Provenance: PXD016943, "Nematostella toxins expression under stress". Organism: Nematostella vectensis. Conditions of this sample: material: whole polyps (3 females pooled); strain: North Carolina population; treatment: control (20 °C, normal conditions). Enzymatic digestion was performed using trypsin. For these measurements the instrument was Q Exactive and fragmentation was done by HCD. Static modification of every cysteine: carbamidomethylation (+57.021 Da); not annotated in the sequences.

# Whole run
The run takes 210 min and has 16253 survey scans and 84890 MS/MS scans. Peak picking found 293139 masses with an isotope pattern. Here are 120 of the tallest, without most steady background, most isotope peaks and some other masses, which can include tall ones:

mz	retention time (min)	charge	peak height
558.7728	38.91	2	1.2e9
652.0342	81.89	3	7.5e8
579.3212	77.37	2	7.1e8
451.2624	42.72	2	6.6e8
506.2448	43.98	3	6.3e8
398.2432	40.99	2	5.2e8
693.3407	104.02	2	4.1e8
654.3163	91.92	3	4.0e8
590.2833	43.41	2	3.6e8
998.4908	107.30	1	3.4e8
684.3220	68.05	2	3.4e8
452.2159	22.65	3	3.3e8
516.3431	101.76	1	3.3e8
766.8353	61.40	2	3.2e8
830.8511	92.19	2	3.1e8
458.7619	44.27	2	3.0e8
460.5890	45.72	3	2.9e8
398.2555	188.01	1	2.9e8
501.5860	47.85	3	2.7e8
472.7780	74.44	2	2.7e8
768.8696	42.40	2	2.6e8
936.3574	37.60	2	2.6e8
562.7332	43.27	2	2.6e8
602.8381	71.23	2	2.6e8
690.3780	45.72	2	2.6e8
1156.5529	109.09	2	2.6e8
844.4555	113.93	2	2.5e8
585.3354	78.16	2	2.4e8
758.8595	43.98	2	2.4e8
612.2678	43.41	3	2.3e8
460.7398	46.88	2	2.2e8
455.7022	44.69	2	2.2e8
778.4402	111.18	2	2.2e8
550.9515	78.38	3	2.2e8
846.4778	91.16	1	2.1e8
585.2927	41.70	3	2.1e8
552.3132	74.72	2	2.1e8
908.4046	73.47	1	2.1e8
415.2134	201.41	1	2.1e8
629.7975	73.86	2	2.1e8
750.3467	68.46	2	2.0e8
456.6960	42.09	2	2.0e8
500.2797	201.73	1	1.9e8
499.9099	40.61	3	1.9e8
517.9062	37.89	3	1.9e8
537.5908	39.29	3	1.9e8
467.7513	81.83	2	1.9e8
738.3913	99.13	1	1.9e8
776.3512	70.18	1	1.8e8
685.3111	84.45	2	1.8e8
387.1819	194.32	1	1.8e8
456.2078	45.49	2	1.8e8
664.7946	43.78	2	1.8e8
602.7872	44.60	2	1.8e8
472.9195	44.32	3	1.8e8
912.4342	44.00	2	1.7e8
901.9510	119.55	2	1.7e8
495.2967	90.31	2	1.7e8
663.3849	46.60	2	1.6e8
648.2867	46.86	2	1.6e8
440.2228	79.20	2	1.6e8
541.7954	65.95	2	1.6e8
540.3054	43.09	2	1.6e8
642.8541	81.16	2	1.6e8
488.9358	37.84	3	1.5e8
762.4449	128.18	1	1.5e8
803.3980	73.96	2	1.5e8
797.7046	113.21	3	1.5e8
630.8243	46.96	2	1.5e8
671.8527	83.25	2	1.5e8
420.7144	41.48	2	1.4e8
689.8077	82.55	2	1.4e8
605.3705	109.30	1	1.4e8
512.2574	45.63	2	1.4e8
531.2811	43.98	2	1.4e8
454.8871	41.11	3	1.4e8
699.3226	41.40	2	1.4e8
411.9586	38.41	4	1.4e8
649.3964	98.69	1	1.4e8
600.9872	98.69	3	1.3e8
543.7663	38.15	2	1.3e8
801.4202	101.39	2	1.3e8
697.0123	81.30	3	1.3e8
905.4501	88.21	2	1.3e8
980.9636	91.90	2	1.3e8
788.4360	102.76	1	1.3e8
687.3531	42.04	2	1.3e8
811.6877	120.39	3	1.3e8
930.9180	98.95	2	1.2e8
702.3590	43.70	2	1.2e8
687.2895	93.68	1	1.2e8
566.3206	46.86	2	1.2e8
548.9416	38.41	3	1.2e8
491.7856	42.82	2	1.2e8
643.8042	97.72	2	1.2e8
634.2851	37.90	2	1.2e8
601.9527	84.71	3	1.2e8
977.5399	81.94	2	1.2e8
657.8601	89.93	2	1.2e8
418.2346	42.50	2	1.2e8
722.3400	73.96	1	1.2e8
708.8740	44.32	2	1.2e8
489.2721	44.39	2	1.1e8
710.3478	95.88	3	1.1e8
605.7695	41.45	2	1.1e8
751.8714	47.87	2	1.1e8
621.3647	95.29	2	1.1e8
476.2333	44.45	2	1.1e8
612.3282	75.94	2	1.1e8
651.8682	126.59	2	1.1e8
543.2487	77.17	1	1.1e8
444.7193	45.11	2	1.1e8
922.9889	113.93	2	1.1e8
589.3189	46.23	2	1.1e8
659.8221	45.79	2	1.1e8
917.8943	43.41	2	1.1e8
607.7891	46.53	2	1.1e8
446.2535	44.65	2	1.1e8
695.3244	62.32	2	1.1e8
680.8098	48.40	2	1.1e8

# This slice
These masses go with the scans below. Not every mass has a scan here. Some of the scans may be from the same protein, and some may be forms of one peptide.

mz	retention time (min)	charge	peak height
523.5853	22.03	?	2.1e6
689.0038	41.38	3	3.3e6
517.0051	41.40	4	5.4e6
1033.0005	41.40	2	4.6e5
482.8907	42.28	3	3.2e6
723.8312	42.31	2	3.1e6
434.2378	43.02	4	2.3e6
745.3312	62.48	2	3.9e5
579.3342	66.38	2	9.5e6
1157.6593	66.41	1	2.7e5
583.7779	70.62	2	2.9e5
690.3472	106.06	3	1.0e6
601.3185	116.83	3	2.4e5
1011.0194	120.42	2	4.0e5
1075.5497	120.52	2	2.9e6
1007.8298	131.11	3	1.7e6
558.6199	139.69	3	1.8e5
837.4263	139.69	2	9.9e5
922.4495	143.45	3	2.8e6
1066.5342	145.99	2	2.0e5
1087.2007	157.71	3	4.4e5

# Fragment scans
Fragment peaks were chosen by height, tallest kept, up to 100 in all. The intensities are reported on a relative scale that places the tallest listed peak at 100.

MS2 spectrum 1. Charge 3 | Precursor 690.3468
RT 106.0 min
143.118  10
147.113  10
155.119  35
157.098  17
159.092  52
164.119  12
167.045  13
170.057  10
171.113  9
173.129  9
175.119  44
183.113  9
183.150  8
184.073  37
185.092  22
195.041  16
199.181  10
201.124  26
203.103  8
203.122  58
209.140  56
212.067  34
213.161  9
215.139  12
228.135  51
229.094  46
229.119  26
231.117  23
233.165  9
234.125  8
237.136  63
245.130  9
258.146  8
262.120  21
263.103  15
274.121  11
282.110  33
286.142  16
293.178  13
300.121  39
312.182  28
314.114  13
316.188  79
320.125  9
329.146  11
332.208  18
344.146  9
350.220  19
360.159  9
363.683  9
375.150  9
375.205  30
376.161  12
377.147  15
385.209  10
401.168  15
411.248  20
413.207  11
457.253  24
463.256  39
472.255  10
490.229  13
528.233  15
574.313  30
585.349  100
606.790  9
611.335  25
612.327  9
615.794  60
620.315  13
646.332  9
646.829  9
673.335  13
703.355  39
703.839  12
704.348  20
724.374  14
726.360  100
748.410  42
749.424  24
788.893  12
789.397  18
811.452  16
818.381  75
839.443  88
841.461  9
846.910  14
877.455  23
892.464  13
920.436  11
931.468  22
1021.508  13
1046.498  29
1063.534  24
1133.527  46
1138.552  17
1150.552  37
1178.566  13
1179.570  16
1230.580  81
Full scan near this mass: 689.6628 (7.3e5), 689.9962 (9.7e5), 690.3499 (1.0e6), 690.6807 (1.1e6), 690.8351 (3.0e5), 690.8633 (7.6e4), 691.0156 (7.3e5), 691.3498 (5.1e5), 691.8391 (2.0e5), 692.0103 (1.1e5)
Match: HVINFDLPSDIDEYVHR
Probability correct: 0.99
Runners-up: nothing close
Annotated peaks: 726.360 b6; 839.443 b7; 1230.580 y10; 818.381 y6; 237.136 b2; 615.794 y10^2; 209.140 a2; 1133.527 y9; 175.119 y1; 703.355 y5; 300.121 int. PSD; 282.110 int. PSD-18; 375.205 int. INF; 574.313 y4; 1046.498 y8; 312.182 y2; 611.335 b5; 931.468 y7; 411.248 y3; 350.220 b3; 332.208 b3-18; 1138.552 b10; 811.452 a7; 528.233 int. PSDID; 377.147 int. NFD; 490.229 int. INFD; 413.207 int. DLPS; 606.790 y10-18^2; 344.146 int. DID; 363.683 b6^2

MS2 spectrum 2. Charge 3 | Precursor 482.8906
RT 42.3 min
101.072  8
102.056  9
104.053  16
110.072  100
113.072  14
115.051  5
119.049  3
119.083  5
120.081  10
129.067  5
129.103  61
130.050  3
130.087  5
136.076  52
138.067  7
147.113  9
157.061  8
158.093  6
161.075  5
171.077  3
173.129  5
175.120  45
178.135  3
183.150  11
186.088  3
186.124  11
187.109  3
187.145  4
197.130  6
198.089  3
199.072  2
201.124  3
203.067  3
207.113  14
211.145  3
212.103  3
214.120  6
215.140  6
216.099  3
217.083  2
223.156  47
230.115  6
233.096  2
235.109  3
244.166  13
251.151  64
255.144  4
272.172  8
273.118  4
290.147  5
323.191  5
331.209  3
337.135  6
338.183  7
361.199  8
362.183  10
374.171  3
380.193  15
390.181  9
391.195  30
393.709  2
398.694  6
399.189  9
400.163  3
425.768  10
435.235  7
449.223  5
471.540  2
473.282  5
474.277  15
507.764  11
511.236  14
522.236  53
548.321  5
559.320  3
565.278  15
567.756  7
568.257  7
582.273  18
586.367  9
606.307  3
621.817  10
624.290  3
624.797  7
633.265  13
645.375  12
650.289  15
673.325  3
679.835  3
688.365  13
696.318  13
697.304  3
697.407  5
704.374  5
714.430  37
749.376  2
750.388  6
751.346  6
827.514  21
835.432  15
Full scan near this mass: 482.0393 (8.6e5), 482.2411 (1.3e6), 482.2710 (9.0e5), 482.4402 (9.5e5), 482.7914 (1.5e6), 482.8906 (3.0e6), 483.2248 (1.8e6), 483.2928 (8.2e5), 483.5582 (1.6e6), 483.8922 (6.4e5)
Match: HLEMANTQMTDR
Probability correct: 0.99
Runners-up: nothing close
Annotated peaks: 110.072 imm. H; 251.151 b2; 522.236 y4; 223.156 a2; 175.120 y1; 391.195 y3; 582.273 b5; 104.053 imm. M; 380.193 b3; 650.289 y5; 511.236 b4; 696.318 b6; 633.265 y5-17; 362.183 b3-18; 102.056 imm. E; 390.181 b7-18^2; 399.189 b7^2; 101.072 imm. Q; 230.115 int. TQ; 158.093 y1-17; 751.346 y6; 290.147 y2; 273.118 y2-17; 198.089 int. NT-18; 186.088 int. AN; 374.171 y3-17; 216.099 int. NT; 212.103 int. TQ-18; 199.072 int. TD-18; 217.083 int. TD; 233.096 int. MT

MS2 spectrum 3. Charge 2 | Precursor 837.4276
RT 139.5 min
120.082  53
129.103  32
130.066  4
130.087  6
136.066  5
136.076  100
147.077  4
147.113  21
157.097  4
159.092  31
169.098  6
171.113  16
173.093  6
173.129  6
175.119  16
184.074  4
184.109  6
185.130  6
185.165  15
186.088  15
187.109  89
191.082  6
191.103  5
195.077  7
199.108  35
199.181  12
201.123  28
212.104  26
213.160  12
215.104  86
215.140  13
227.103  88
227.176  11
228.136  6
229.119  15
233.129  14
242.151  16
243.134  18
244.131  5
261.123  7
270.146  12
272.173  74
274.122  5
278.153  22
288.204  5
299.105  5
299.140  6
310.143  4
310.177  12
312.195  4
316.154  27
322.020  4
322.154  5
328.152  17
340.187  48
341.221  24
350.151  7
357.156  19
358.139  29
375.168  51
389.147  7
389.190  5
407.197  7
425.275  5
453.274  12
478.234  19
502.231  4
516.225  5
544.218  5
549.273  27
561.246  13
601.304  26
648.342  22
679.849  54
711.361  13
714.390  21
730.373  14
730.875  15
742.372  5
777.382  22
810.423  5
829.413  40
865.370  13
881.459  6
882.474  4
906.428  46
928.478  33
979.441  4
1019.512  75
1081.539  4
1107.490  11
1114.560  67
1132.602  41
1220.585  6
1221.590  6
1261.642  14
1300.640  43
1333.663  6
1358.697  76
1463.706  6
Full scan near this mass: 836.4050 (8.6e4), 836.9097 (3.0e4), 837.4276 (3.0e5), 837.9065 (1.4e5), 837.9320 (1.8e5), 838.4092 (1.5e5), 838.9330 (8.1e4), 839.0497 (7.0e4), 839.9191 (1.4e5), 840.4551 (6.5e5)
Match: DVTPEILEEVAAEMK
Probability correct: 0.99
Runners-up: nothing close
Annotated peaks: 187.109 a2; 215.104 b2; 1358.697 y12; 1019.512 y9; 679.849 y12^2; 340.187 int. PEI; 906.428 y8; 1132.602 y10; 129.103 y1-18; 316.154 b3; 549.273 y5; 777.382 y7; 648.342 y6; 278.153 y2; 147.113 y1; 478.234 y4; 328.152 int. TPE; 242.151 int. VAA; 730.875 y13^2 iso1; 1261.642 y11; 730.373 y13^2; 711.361 int. PEILEE; 453.274 int. PEIL; 261.123 y2-17; 407.197 y3; 130.087 y1-17; 389.190 y7^2; 310.143 int. TPE-18

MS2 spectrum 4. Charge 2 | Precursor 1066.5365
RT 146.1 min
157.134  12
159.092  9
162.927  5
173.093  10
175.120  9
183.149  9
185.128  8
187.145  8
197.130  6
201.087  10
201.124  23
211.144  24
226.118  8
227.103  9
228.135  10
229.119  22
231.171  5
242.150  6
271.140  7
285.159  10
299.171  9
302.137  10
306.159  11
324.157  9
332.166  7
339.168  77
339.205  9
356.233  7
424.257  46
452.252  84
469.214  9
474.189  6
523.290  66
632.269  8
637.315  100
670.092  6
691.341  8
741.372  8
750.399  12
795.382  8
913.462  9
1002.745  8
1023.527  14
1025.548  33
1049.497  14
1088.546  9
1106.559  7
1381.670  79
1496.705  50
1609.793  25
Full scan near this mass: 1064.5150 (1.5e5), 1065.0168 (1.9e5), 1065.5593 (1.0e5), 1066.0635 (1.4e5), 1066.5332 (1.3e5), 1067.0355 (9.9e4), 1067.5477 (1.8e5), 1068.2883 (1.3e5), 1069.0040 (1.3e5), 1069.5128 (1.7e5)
Match: [Gln->pyro-Glu]-QLNLAIDPENQYLPAYMR
Probability correct: 0.99
Runners-up: nothing close
Annotated peaks: 637.315 y5; 452.252 b4; 1381.670 y11; 339.168 b3; 523.290 b5; 1496.705 y12; 424.257 a4; 1609.793 y13; 211.144 int. LP; 201.124 int. ID-28; 229.119 int. ID; 157.134 int. LA-28; 750.399 y6; 306.159 y2; 228.135 int. LN; 227.103 int. PE; 175.120 y1; 913.462 y7; 299.171 int. NLA; 183.149 int. LP-28; 632.269 int. PENQY; 691.341 y11^2; 185.128 int. LA; 197.130 a2

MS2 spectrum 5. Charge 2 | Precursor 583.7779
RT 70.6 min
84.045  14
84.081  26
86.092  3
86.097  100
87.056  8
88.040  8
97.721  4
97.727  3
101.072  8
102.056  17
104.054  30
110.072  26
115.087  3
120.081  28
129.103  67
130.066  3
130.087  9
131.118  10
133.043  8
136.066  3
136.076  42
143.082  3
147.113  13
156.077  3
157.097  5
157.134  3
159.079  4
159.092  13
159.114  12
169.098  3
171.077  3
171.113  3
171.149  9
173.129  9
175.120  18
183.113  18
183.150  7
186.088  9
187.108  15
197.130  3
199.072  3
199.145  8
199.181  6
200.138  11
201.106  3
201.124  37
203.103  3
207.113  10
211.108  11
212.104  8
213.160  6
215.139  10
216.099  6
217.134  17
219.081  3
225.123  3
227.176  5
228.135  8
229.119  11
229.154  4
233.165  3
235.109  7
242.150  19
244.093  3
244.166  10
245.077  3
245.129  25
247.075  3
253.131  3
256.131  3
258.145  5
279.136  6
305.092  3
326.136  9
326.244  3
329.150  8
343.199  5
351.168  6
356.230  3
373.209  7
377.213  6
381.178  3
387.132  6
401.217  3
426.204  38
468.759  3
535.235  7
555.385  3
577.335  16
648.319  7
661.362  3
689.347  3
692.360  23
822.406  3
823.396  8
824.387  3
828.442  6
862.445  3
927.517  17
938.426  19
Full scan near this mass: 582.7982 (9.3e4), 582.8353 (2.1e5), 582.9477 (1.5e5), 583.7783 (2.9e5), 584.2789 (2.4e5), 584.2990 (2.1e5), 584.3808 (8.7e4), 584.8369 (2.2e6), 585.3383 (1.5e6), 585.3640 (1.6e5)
Match: EVDMDSLTTR
Probability correct: 0.99
Runners-up: nothing close
Annotated peaks: 86.097 imm. L/I; 201.124 a2; 104.054 imm. M; 692.360 y6; 938.426 y8; 175.120 y1; 102.056 a1; 577.335 y5; 84.045 imm. E-18; 211.108 b2-18; 229.119 b2; 326.136 b3-18; 88.040 imm. D; 823.396 y7; 377.213 y3

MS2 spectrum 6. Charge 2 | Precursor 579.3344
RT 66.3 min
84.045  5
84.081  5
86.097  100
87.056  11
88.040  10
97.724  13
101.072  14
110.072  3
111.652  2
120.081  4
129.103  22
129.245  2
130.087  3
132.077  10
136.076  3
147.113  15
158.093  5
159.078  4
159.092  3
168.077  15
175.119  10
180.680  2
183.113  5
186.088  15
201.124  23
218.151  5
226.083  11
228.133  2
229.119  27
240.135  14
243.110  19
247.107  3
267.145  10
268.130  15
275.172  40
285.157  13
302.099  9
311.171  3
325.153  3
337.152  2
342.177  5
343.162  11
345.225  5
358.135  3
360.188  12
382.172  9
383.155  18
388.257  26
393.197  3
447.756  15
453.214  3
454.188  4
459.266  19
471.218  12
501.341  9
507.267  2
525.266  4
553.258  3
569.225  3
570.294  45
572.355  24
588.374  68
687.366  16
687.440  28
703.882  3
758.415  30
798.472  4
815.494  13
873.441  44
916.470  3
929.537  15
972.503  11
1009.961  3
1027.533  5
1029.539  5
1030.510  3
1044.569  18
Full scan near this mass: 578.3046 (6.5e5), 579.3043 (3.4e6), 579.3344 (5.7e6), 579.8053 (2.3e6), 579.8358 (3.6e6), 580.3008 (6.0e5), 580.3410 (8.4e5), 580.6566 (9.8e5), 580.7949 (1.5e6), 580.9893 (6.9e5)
Match: LDNQVSIIGAK
Probability correct: 0.99
Runners-up: nothing close
Annotated peaks: 86.097 imm. L/I; 588.374 y6; 570.294 b5; 275.172 y3; 687.440 y7; 229.119 b2; 388.257 y4; 201.124 a2; 129.103 y1-18; 243.110 int. NQ; 1044.569 y10; 147.113 y1; 929.537 y9; 101.072 imm. Q; 815.494 y8; 471.218 b4; 87.056 imm. N; 343.162 b3; 88.040 imm. D; 501.341 y5; 218.151 y2; 1027.533 y10-17; 84.045 imm. Q-17; 342.177 int. NQV; 84.081 imm. K-17; 798.472 y8-17; 325.153 b3-18; 358.135 int. DNQ; 553.258 b5-17; 130.087 y1-17; 453.214 b4-18; 228.133 int. QV

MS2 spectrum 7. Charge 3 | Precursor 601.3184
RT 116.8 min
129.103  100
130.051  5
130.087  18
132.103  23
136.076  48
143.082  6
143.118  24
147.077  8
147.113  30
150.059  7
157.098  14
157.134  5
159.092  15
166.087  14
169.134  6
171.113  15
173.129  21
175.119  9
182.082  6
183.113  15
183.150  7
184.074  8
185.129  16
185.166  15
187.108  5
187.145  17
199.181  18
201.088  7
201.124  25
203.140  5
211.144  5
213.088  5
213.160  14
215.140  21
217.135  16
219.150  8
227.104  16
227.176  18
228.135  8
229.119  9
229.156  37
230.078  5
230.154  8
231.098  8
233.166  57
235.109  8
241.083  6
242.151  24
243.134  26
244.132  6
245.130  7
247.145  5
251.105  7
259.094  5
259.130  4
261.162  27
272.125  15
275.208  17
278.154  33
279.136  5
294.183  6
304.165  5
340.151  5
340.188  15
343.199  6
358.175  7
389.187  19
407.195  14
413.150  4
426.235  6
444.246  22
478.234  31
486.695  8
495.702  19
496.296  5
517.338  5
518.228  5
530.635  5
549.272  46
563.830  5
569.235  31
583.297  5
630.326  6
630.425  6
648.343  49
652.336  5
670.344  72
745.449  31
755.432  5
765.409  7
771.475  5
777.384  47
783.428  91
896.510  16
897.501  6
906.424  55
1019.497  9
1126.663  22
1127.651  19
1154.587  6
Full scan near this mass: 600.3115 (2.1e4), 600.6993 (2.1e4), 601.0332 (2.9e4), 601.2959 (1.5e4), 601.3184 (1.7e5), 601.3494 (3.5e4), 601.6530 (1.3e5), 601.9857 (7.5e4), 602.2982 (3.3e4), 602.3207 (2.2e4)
Against scan 3, this peptide measures about 128.09 Da heavier. The peaks in common include that scan's y2, y3, y4, y5, y6, y7, y8 and y9. Moved by the same mass: that scan's b2 to 343.199 (b3 here), b3 to 444.246 (b4 here).
Match: KDVTPEILEEVAAEMK
Probability correct: 0.99
Runners-up: nothing close
Annotated peaks: 129.103 y1-18; 783.428 b7; 670.344 b6; 906.424 y8; 648.343 y6; 777.384 y7; 549.272 y5; 278.154 y2; 478.234 y4; 147.113 y1; 242.151 int. VAA; 444.246 b4; 389.187 y3-18; 130.087 y1-17; 896.510 b8; 227.104 b2-17; 340.188 int. PEI; 272.125 int. AAE; 407.195 y3; 1019.497 y9; 765.409 b7-18; 244.132 b2; 630.326 y6-18; 343.199 b3; 1154.587 b10; 426.235 b4-18; 652.336 b6-18; 755.432 a7

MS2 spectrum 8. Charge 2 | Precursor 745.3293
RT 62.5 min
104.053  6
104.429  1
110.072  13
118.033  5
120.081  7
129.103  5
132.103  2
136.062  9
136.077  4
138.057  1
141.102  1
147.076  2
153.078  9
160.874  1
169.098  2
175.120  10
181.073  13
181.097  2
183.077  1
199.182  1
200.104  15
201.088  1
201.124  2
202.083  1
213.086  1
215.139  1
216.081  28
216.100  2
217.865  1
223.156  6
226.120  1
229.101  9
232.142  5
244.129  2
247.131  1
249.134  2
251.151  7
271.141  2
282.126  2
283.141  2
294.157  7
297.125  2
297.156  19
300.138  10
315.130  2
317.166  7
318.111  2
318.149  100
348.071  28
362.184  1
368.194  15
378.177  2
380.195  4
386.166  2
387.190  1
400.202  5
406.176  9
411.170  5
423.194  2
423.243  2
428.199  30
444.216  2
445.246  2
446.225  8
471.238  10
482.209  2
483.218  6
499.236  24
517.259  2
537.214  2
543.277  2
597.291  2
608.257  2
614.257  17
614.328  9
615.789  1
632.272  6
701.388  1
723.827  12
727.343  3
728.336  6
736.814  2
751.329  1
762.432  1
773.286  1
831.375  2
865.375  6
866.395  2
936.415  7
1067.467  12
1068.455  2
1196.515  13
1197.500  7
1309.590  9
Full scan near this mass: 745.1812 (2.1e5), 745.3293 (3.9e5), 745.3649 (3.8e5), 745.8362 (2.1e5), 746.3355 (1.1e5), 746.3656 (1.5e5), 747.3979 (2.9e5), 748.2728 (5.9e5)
Compared with scan 2, the neutral mass is about 42.99 Da heavier. Shared peaks include scan 2's y1 and y6. Shifted by that mass: that scan's b3 to 423.194.
Match: [Carbamyl]-HLEMANTQMTDR
Probability correct: 0.90
Runners-up: nothing close
Annotated peaks: 1196.515 y10; 110.072 imm. H; 181.073 b1; 1067.467 y9; 175.120 y1; 153.078 a1; 1309.590 y11; 294.157 b2; 936.415 y8; 632.272 y5-18; 104.053 imm. M; 865.375 y7; 423.194 b3; 736.814 precursor-17^2; 751.329 y6

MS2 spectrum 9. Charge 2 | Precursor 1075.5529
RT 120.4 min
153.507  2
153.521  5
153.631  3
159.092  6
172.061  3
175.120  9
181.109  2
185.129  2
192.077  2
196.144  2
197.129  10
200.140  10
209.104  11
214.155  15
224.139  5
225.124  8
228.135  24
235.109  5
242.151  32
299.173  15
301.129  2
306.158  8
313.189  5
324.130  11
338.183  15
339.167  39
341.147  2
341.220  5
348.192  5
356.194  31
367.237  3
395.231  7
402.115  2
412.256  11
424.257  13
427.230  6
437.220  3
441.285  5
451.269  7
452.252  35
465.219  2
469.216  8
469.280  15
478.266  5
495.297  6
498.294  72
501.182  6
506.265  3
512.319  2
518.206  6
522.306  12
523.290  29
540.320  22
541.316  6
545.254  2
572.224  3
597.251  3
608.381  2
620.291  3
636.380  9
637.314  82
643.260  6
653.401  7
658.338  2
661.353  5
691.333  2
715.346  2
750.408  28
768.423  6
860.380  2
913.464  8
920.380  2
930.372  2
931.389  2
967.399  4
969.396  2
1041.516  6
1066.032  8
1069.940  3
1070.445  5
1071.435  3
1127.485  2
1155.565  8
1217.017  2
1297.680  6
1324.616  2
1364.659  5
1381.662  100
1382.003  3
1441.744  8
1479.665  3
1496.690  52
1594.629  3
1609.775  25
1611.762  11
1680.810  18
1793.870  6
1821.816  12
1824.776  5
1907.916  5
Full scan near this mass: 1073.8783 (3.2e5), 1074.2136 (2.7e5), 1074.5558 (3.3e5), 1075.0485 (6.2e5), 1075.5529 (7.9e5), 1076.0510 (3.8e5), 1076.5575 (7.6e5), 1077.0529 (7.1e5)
Match: QLNLAIDPENQYLPAYMR via the M+1 peak
Probability correct: 0.99
Runners-up: nothing close
Annotated peaks: 1381.662 y11; 637.314 y5; 1496.690 y12; 339.167 b3-17; 452.252 b4-17; 242.151 b2; 356.194 b3; 523.290 b5-17; 750.408 y6; 1609.775 y13; 228.135 int. LN; 540.320 b5; 1680.810 y14; 338.183 b3-18; 214.155 a2; 299.173 int. NLA; 469.280 b4; 522.306 b5-18; 412.256 int. LNLA; 200.140 int. LN-28; 636.380 b6-17; 175.120 y1; 1066.032 precursor-18^2; 225.124 b2-17; 306.158 y2; 1155.565 y9; 913.464 y7; 451.269 b4-18; 653.401 b6; 1041.516 y8; 768.423 b7; 341.220 int. LNL; 235.109 int. AY; 224.139 b2-18; 441.285 a4; 1907.916 y16; 620.291 y5-17; 1479.665 y12-17; 185.129 int. LA; 341.147 int. PEN; 512.319 a5; 691.333 y11^2

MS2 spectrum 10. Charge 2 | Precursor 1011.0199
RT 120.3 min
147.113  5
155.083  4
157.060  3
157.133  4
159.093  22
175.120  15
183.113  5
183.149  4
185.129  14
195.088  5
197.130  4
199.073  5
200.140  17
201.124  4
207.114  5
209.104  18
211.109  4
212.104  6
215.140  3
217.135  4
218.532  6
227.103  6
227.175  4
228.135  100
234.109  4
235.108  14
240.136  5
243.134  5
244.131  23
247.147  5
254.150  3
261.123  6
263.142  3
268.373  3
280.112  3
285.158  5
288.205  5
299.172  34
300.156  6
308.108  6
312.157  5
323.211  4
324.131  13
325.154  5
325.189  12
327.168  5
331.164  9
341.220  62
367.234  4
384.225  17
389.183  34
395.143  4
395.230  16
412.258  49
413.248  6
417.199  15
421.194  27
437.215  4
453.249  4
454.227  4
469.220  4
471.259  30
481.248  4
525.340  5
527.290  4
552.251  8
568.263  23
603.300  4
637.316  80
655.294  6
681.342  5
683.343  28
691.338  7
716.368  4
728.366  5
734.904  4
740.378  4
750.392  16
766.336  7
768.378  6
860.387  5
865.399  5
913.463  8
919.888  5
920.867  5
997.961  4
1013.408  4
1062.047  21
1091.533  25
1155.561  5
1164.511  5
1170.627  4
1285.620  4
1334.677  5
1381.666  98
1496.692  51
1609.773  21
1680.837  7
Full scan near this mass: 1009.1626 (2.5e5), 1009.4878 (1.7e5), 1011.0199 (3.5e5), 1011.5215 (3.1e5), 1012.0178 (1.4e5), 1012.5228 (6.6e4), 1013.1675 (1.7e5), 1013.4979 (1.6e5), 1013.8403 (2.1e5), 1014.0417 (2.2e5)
Against scan 4, this peptide measures about 111.03 Da lighter. The peaks in common include that scan's y1, y5, y6, y7, y11, y11^2, y12 and y13. Moved by the same mass: that scan's b3 to 228.135 (b2 here), b4 to 341.220 (b3 here), b5 to 412.258 (b4 here).
Match: LNLAIDPENQYLPAYMR
Probability correct: 0.99
Runners-up: nothing close
Annotated peaks: 228.135 b2; 1381.666 y11; 637.316 y5; 341.220 b3; 1496.692 y12; 412.258 b4; 299.172 int. NLA; 1091.533 b10-17; 1609.773 y13; 200.140 a2; 395.230 b4-17; 750.392 y6; 175.120 y1; 235.108 int. AY; 185.129 int. LA; 913.463 y7; 691.338 y11^2; 227.103 int. PE; 300.156 int. AID; 525.340 b5; 207.114 int. AY-28; 1155.561 y9; 211.109 b2-17; 157.133 int. LA-28; 469.220 y3; 323.211 b3-18

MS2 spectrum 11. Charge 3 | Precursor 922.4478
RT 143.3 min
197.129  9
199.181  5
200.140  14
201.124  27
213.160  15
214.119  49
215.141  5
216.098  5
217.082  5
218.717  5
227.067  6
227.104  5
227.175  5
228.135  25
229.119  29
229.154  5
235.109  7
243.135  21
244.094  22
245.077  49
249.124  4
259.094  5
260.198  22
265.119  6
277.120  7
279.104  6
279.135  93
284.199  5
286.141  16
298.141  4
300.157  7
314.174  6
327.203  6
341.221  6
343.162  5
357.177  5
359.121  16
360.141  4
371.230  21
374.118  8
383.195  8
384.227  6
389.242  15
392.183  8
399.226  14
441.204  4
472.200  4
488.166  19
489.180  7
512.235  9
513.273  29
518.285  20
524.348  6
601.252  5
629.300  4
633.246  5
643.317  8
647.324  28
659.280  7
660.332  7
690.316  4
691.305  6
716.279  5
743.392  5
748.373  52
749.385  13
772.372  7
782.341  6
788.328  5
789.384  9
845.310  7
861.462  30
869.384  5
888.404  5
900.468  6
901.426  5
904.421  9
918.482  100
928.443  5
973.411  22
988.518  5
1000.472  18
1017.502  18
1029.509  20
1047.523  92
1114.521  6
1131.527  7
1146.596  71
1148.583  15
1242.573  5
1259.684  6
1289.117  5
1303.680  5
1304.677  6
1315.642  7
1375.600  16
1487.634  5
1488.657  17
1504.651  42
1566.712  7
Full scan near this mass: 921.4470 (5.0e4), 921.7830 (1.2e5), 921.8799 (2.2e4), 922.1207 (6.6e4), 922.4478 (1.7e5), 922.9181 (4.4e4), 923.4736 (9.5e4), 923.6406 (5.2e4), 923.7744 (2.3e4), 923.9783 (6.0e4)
Match: VNLGEFEDINEDEIVEGLTEEELK via the M+2 peak
Probability correct: 0.98
Runners-up: nothing close
Annotated peaks: 918.482 y8; 1047.523 y9; 1146.596 y10; 748.373 y6; 214.119 b2; 245.077 int. ED; 1504.651 b13; 861.462 y7; 513.273 b5; 229.119 int. DI; 647.324 y5; 201.124 int. DI-28; 228.135 int. NL; 244.094 int. NE; 260.198 y2; 371.230 y3-18; 243.135 int. EI; 1029.509 y9-18; 518.285 y4; 488.166 int. NEDE; 1017.502 b9; 1000.472 b9-17; 1375.600 b12; 286.141 int. VEG; 359.121 int. NED; 213.160 int. IV; 389.242 y3; 399.226 int. IVEG; 200.140 int. NL-28; 197.129 int. LT-18; 904.421 b8; 789.384 b7; 374.118 int. EDE; 643.317 b6-17; 660.332 b6; 277.120 int. EF; 1131.527 b10; 300.157 int. LGE; 1114.521 b10-17; 1259.684 y11; 327.203 b3; 384.227 b4; 900.468 y8-18; 227.067 int. ED-18; 1487.634 b13-17; 216.098 int. NE-28; 217.082 int. ED-28; 343.162 int. DIN; 259.094 int. EE; 1242.573 b11-18; 215.141 int. LT; 357.177 int. INE; 360.141 int. TEE; 249.124 int. EF-28

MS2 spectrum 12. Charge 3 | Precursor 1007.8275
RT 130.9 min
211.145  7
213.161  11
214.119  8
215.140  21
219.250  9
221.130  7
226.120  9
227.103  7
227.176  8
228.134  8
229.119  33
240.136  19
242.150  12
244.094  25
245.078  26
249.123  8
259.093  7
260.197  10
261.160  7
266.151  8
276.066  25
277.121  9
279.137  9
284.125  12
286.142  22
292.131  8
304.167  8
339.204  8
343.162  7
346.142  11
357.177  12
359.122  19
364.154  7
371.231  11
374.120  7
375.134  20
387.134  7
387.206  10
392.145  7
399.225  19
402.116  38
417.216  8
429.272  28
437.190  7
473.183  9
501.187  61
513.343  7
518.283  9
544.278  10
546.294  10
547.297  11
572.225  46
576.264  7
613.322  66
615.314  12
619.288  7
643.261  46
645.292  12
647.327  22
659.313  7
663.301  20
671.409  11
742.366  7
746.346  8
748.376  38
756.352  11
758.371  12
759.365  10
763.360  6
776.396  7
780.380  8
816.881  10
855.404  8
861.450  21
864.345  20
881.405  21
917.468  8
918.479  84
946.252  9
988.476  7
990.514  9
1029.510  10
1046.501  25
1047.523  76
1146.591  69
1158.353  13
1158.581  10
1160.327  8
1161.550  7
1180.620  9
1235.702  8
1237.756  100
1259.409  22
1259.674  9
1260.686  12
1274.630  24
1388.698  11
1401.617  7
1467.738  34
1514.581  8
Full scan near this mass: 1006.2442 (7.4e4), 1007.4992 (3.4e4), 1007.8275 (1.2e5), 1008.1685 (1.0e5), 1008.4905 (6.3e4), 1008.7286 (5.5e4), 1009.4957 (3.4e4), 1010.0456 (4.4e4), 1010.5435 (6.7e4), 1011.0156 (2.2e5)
Match: EKVNLGEFEDINEDEIVEGLTEEELK via the M+1 peak
Probability correct: 0.98
Runners-up: nothing close
Annotated peaks: 918.479 y8; 1047.523 y9; 1146.591 y10; 748.376 y6; 1046.501 b9; 1274.630 b11; 286.142 int. VEG; 647.327 y5; 861.450 y7; 881.405 b15^2; 240.136 b2-18; 399.225 int. IVEG; 359.122 int. NED; 357.177 int. INE; 1260.686 y11 iso1; 371.231 y3-18; 1388.698 y12; 759.365 b13^2; 260.197 y2; 1029.510 y9-18; 816.881 b14^2; 1259.674 y11; 518.283 y4; 339.204 b3-18; 917.468 b8; 1161.550 b10; 392.145 int. FED; 374.120 int. EDE; 343.162 int. DIN

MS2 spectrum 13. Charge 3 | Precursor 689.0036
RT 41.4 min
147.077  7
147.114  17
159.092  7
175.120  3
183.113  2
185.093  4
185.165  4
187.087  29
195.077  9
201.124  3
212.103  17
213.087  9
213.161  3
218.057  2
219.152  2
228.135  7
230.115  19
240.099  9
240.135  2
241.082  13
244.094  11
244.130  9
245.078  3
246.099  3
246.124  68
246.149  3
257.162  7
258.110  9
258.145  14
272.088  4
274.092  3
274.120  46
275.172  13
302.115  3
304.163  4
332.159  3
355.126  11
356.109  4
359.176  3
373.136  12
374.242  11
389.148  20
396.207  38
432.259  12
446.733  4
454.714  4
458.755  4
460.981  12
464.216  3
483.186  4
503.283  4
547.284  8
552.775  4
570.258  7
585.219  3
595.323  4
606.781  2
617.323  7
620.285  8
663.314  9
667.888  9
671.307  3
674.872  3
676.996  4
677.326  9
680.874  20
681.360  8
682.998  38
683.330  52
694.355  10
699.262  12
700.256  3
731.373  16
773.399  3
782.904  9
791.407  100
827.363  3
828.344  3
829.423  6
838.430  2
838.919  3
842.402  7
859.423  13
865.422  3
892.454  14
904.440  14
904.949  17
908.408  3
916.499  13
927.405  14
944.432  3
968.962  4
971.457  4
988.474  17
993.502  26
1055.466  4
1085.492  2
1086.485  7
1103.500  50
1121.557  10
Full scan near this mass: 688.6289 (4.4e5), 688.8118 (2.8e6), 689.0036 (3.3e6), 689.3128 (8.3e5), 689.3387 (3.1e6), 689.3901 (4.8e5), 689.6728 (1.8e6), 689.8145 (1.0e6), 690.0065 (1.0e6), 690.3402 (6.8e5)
Match: QEDQTDKVQTTPFDREK
Probability correct: 0.99
Runners-up: nothing close
Annotated peaks: 791.407 y6; 683.330 precursor-17^3; 396.207 y6^2; 682.998 precursor-18^3; 993.502 y8; 230.115 a2; 147.114 y1; 904.949 y15^2 iso1; 927.405 b8-17; 904.440 y15^2; 892.454 y7; 258.145 y2-18; 241.082 b2-17; 373.136 b3; 432.259 y3; 699.262 b6-18; 244.094 int. DQ; 355.126 b3-18; 1121.557 y9; 694.355 y5; 244.130 int. DK; 240.099 b2-18; 258.110 b2; 782.904 y13^2; 677.326 y5-17; 547.284 y4; 228.135 int. VQ; 483.186 b4-18; 446.733 y7^2; 552.775 y9-17^2; 968.962 y16^2; 356.109 b3-17; 1055.466 b9-17; 245.078 int. ED; 585.219 b5-17; 674.872 y11^2; 827.363 b7-18; 773.399 y6-18; 828.344 b7-17; 944.432 b8; 838.430 y14-17^2
Another precursor seems to contribute: SWDEQNNEVQK (2+), giving 274.120 b2; 275.172 y2; 374.242 y3; 389.148 b3; 503.283 y4; 617.323 y5; 731.373 y6; 988.474 y8; 1103.500 y9

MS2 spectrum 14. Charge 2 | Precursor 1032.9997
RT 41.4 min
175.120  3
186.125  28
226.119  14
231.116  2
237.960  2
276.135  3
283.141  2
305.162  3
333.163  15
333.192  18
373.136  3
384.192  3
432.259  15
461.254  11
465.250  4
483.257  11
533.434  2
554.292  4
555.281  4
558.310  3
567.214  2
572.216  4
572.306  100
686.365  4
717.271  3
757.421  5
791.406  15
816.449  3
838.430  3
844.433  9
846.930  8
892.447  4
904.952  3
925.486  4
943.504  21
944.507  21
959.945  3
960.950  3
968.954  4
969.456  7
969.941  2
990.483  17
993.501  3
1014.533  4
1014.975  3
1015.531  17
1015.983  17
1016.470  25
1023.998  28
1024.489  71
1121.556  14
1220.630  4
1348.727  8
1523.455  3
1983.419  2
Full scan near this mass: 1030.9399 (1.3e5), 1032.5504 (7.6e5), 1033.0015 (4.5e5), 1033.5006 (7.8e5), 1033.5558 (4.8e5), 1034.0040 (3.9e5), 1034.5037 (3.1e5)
The same neutral mass as scan 13, at another charge and at about the same time. Recurring here: scan 13's b3, y3, y6, y7, y8 and y9.
Match: QEDQTDKVQTTPFDREK
Probability correct: 0.99
Runners-up: nothing close
Annotated peaks: 1024.489 precursor-17^2; 1023.998 precursor-18^2; 432.259 y3; 791.406 y6; 1121.556 y9; 846.930 y14^2; 1348.727 y11; 1220.630 y10; 892.447 y7; 993.501 y8; 717.271 b6; 373.136 b3; 959.945 b16^2; 838.430 y14-17^2

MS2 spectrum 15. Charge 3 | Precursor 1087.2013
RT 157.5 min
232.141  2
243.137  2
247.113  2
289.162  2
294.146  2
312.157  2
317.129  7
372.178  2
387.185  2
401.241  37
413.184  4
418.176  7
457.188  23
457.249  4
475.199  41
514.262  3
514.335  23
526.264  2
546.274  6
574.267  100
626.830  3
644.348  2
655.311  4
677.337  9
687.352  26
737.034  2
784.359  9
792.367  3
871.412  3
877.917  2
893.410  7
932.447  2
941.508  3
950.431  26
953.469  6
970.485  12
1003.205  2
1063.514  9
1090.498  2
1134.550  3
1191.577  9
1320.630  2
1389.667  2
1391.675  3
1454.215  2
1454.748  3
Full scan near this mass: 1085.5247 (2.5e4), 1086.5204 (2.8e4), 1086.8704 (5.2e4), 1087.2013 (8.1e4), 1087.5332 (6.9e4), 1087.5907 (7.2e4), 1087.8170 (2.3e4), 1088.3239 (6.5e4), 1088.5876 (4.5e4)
Match: VLSEANQEVPEWLEEIAEGAIGTDYGPAGGR via the M+2 peak
Probability correct: 0.90
Runners-up: nothing close
Annotated peaks: 950.431 y10; 970.485 b9; 1191.577 y13; 1063.514 y11; 677.337 y7; 893.410 y9; 953.469 b9-17; 413.184 int. PEW; 655.311 int. PEWLE; 457.249 y5; 871.412 b8; 1391.675 y15; 1134.550 y12; 792.367 y8; 289.162 y3; 1320.630 y14; 526.264 int. PEWL; 372.178 int. LEE; 387.185 int. IGTD; 232.141 y2

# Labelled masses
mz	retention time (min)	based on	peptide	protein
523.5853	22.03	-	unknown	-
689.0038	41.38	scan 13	QEDQTDKVQTTPFDREK	Tropomodulin (A7S397)
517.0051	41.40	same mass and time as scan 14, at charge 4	QEDQTDKVQTTPFDREK	Tropomodulin (A7S397)
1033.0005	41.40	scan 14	QEDQTDKVQTTPFDREK	Tropomodulin (A7S397)
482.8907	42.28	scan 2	HLEMANTQMTDR	Tropomodulin (A7S397)
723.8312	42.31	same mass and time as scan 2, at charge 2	HLEMANTQMTDR	Tropomodulin (A7S397)
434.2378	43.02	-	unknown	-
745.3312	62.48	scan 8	[Carbamyl]-HLEMANTQMTDR	Tropomodulin (A7S397)
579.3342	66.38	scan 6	LDNQVSIIGAK	Tropomodulin (A7S397)
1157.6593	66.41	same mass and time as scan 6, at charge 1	LDNQVSIIGAK	Tropomodulin (A7S397)
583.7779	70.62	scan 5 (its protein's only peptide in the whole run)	EVDMDSLTTR	SHSP domain-containing protein (A7SQF6) (rests on one peptide)
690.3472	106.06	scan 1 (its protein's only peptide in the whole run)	HVINFDLPSDIDEYVHR	RNA helicase (A7T8H9) (rests on one peptide)
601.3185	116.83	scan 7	KDVTPEILEEVAAEMK	Tropomodulin (A7S397)
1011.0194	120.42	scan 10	LNLAIDPENQYLPAYMR	Tropomodulin (A7S397)
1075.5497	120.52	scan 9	QLNLAIDPENQYLPAYMR via the M+1 peak	Tropomodulin (A7S397)
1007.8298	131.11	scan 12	EKVNLGEFEDINEDEIVEGLTEEELK via the M+1 peak	Tropomodulin (A7S397)
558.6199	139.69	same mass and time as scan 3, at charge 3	DVTPEILEEVAAEMK	Tropomodulin (A7S397)
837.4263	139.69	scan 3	DVTPEILEEVAAEMK	Tropomodulin (A7S397)
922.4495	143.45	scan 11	VNLGEFEDINEDEIVEGLTEEELK via the M+2 peak	Tropomodulin (A7S397)
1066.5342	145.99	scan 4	[Gln->pyro-Glu]-QLNLAIDPENQYLPAYMR	Tropomodulin (A7S397)
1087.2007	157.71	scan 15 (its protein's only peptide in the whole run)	VLSEANQEVPEWLEEIAEGAIGTDYGPAGGR via the M+2 peak	RNA helicase (A7T8H9) (rests on one peptide)

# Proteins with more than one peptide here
- Scans 1 and 15: 2 peptides of RNA helicase (NEMVEDRAFT_v1g782, A7T8H9). These scans cover residues 539-555 and 587-617 of its 624 residues.
- Scans 2, 3, 4, 6, 7, 8, 9, 10, 11, 12, 13 and 14: 9 peptides of Tropomodulin (NEMVEDRAFT_v1g102755, A7S397). These scans cover residues 8-68, 202-217, 224-235 and 283-293 of its 342 residues.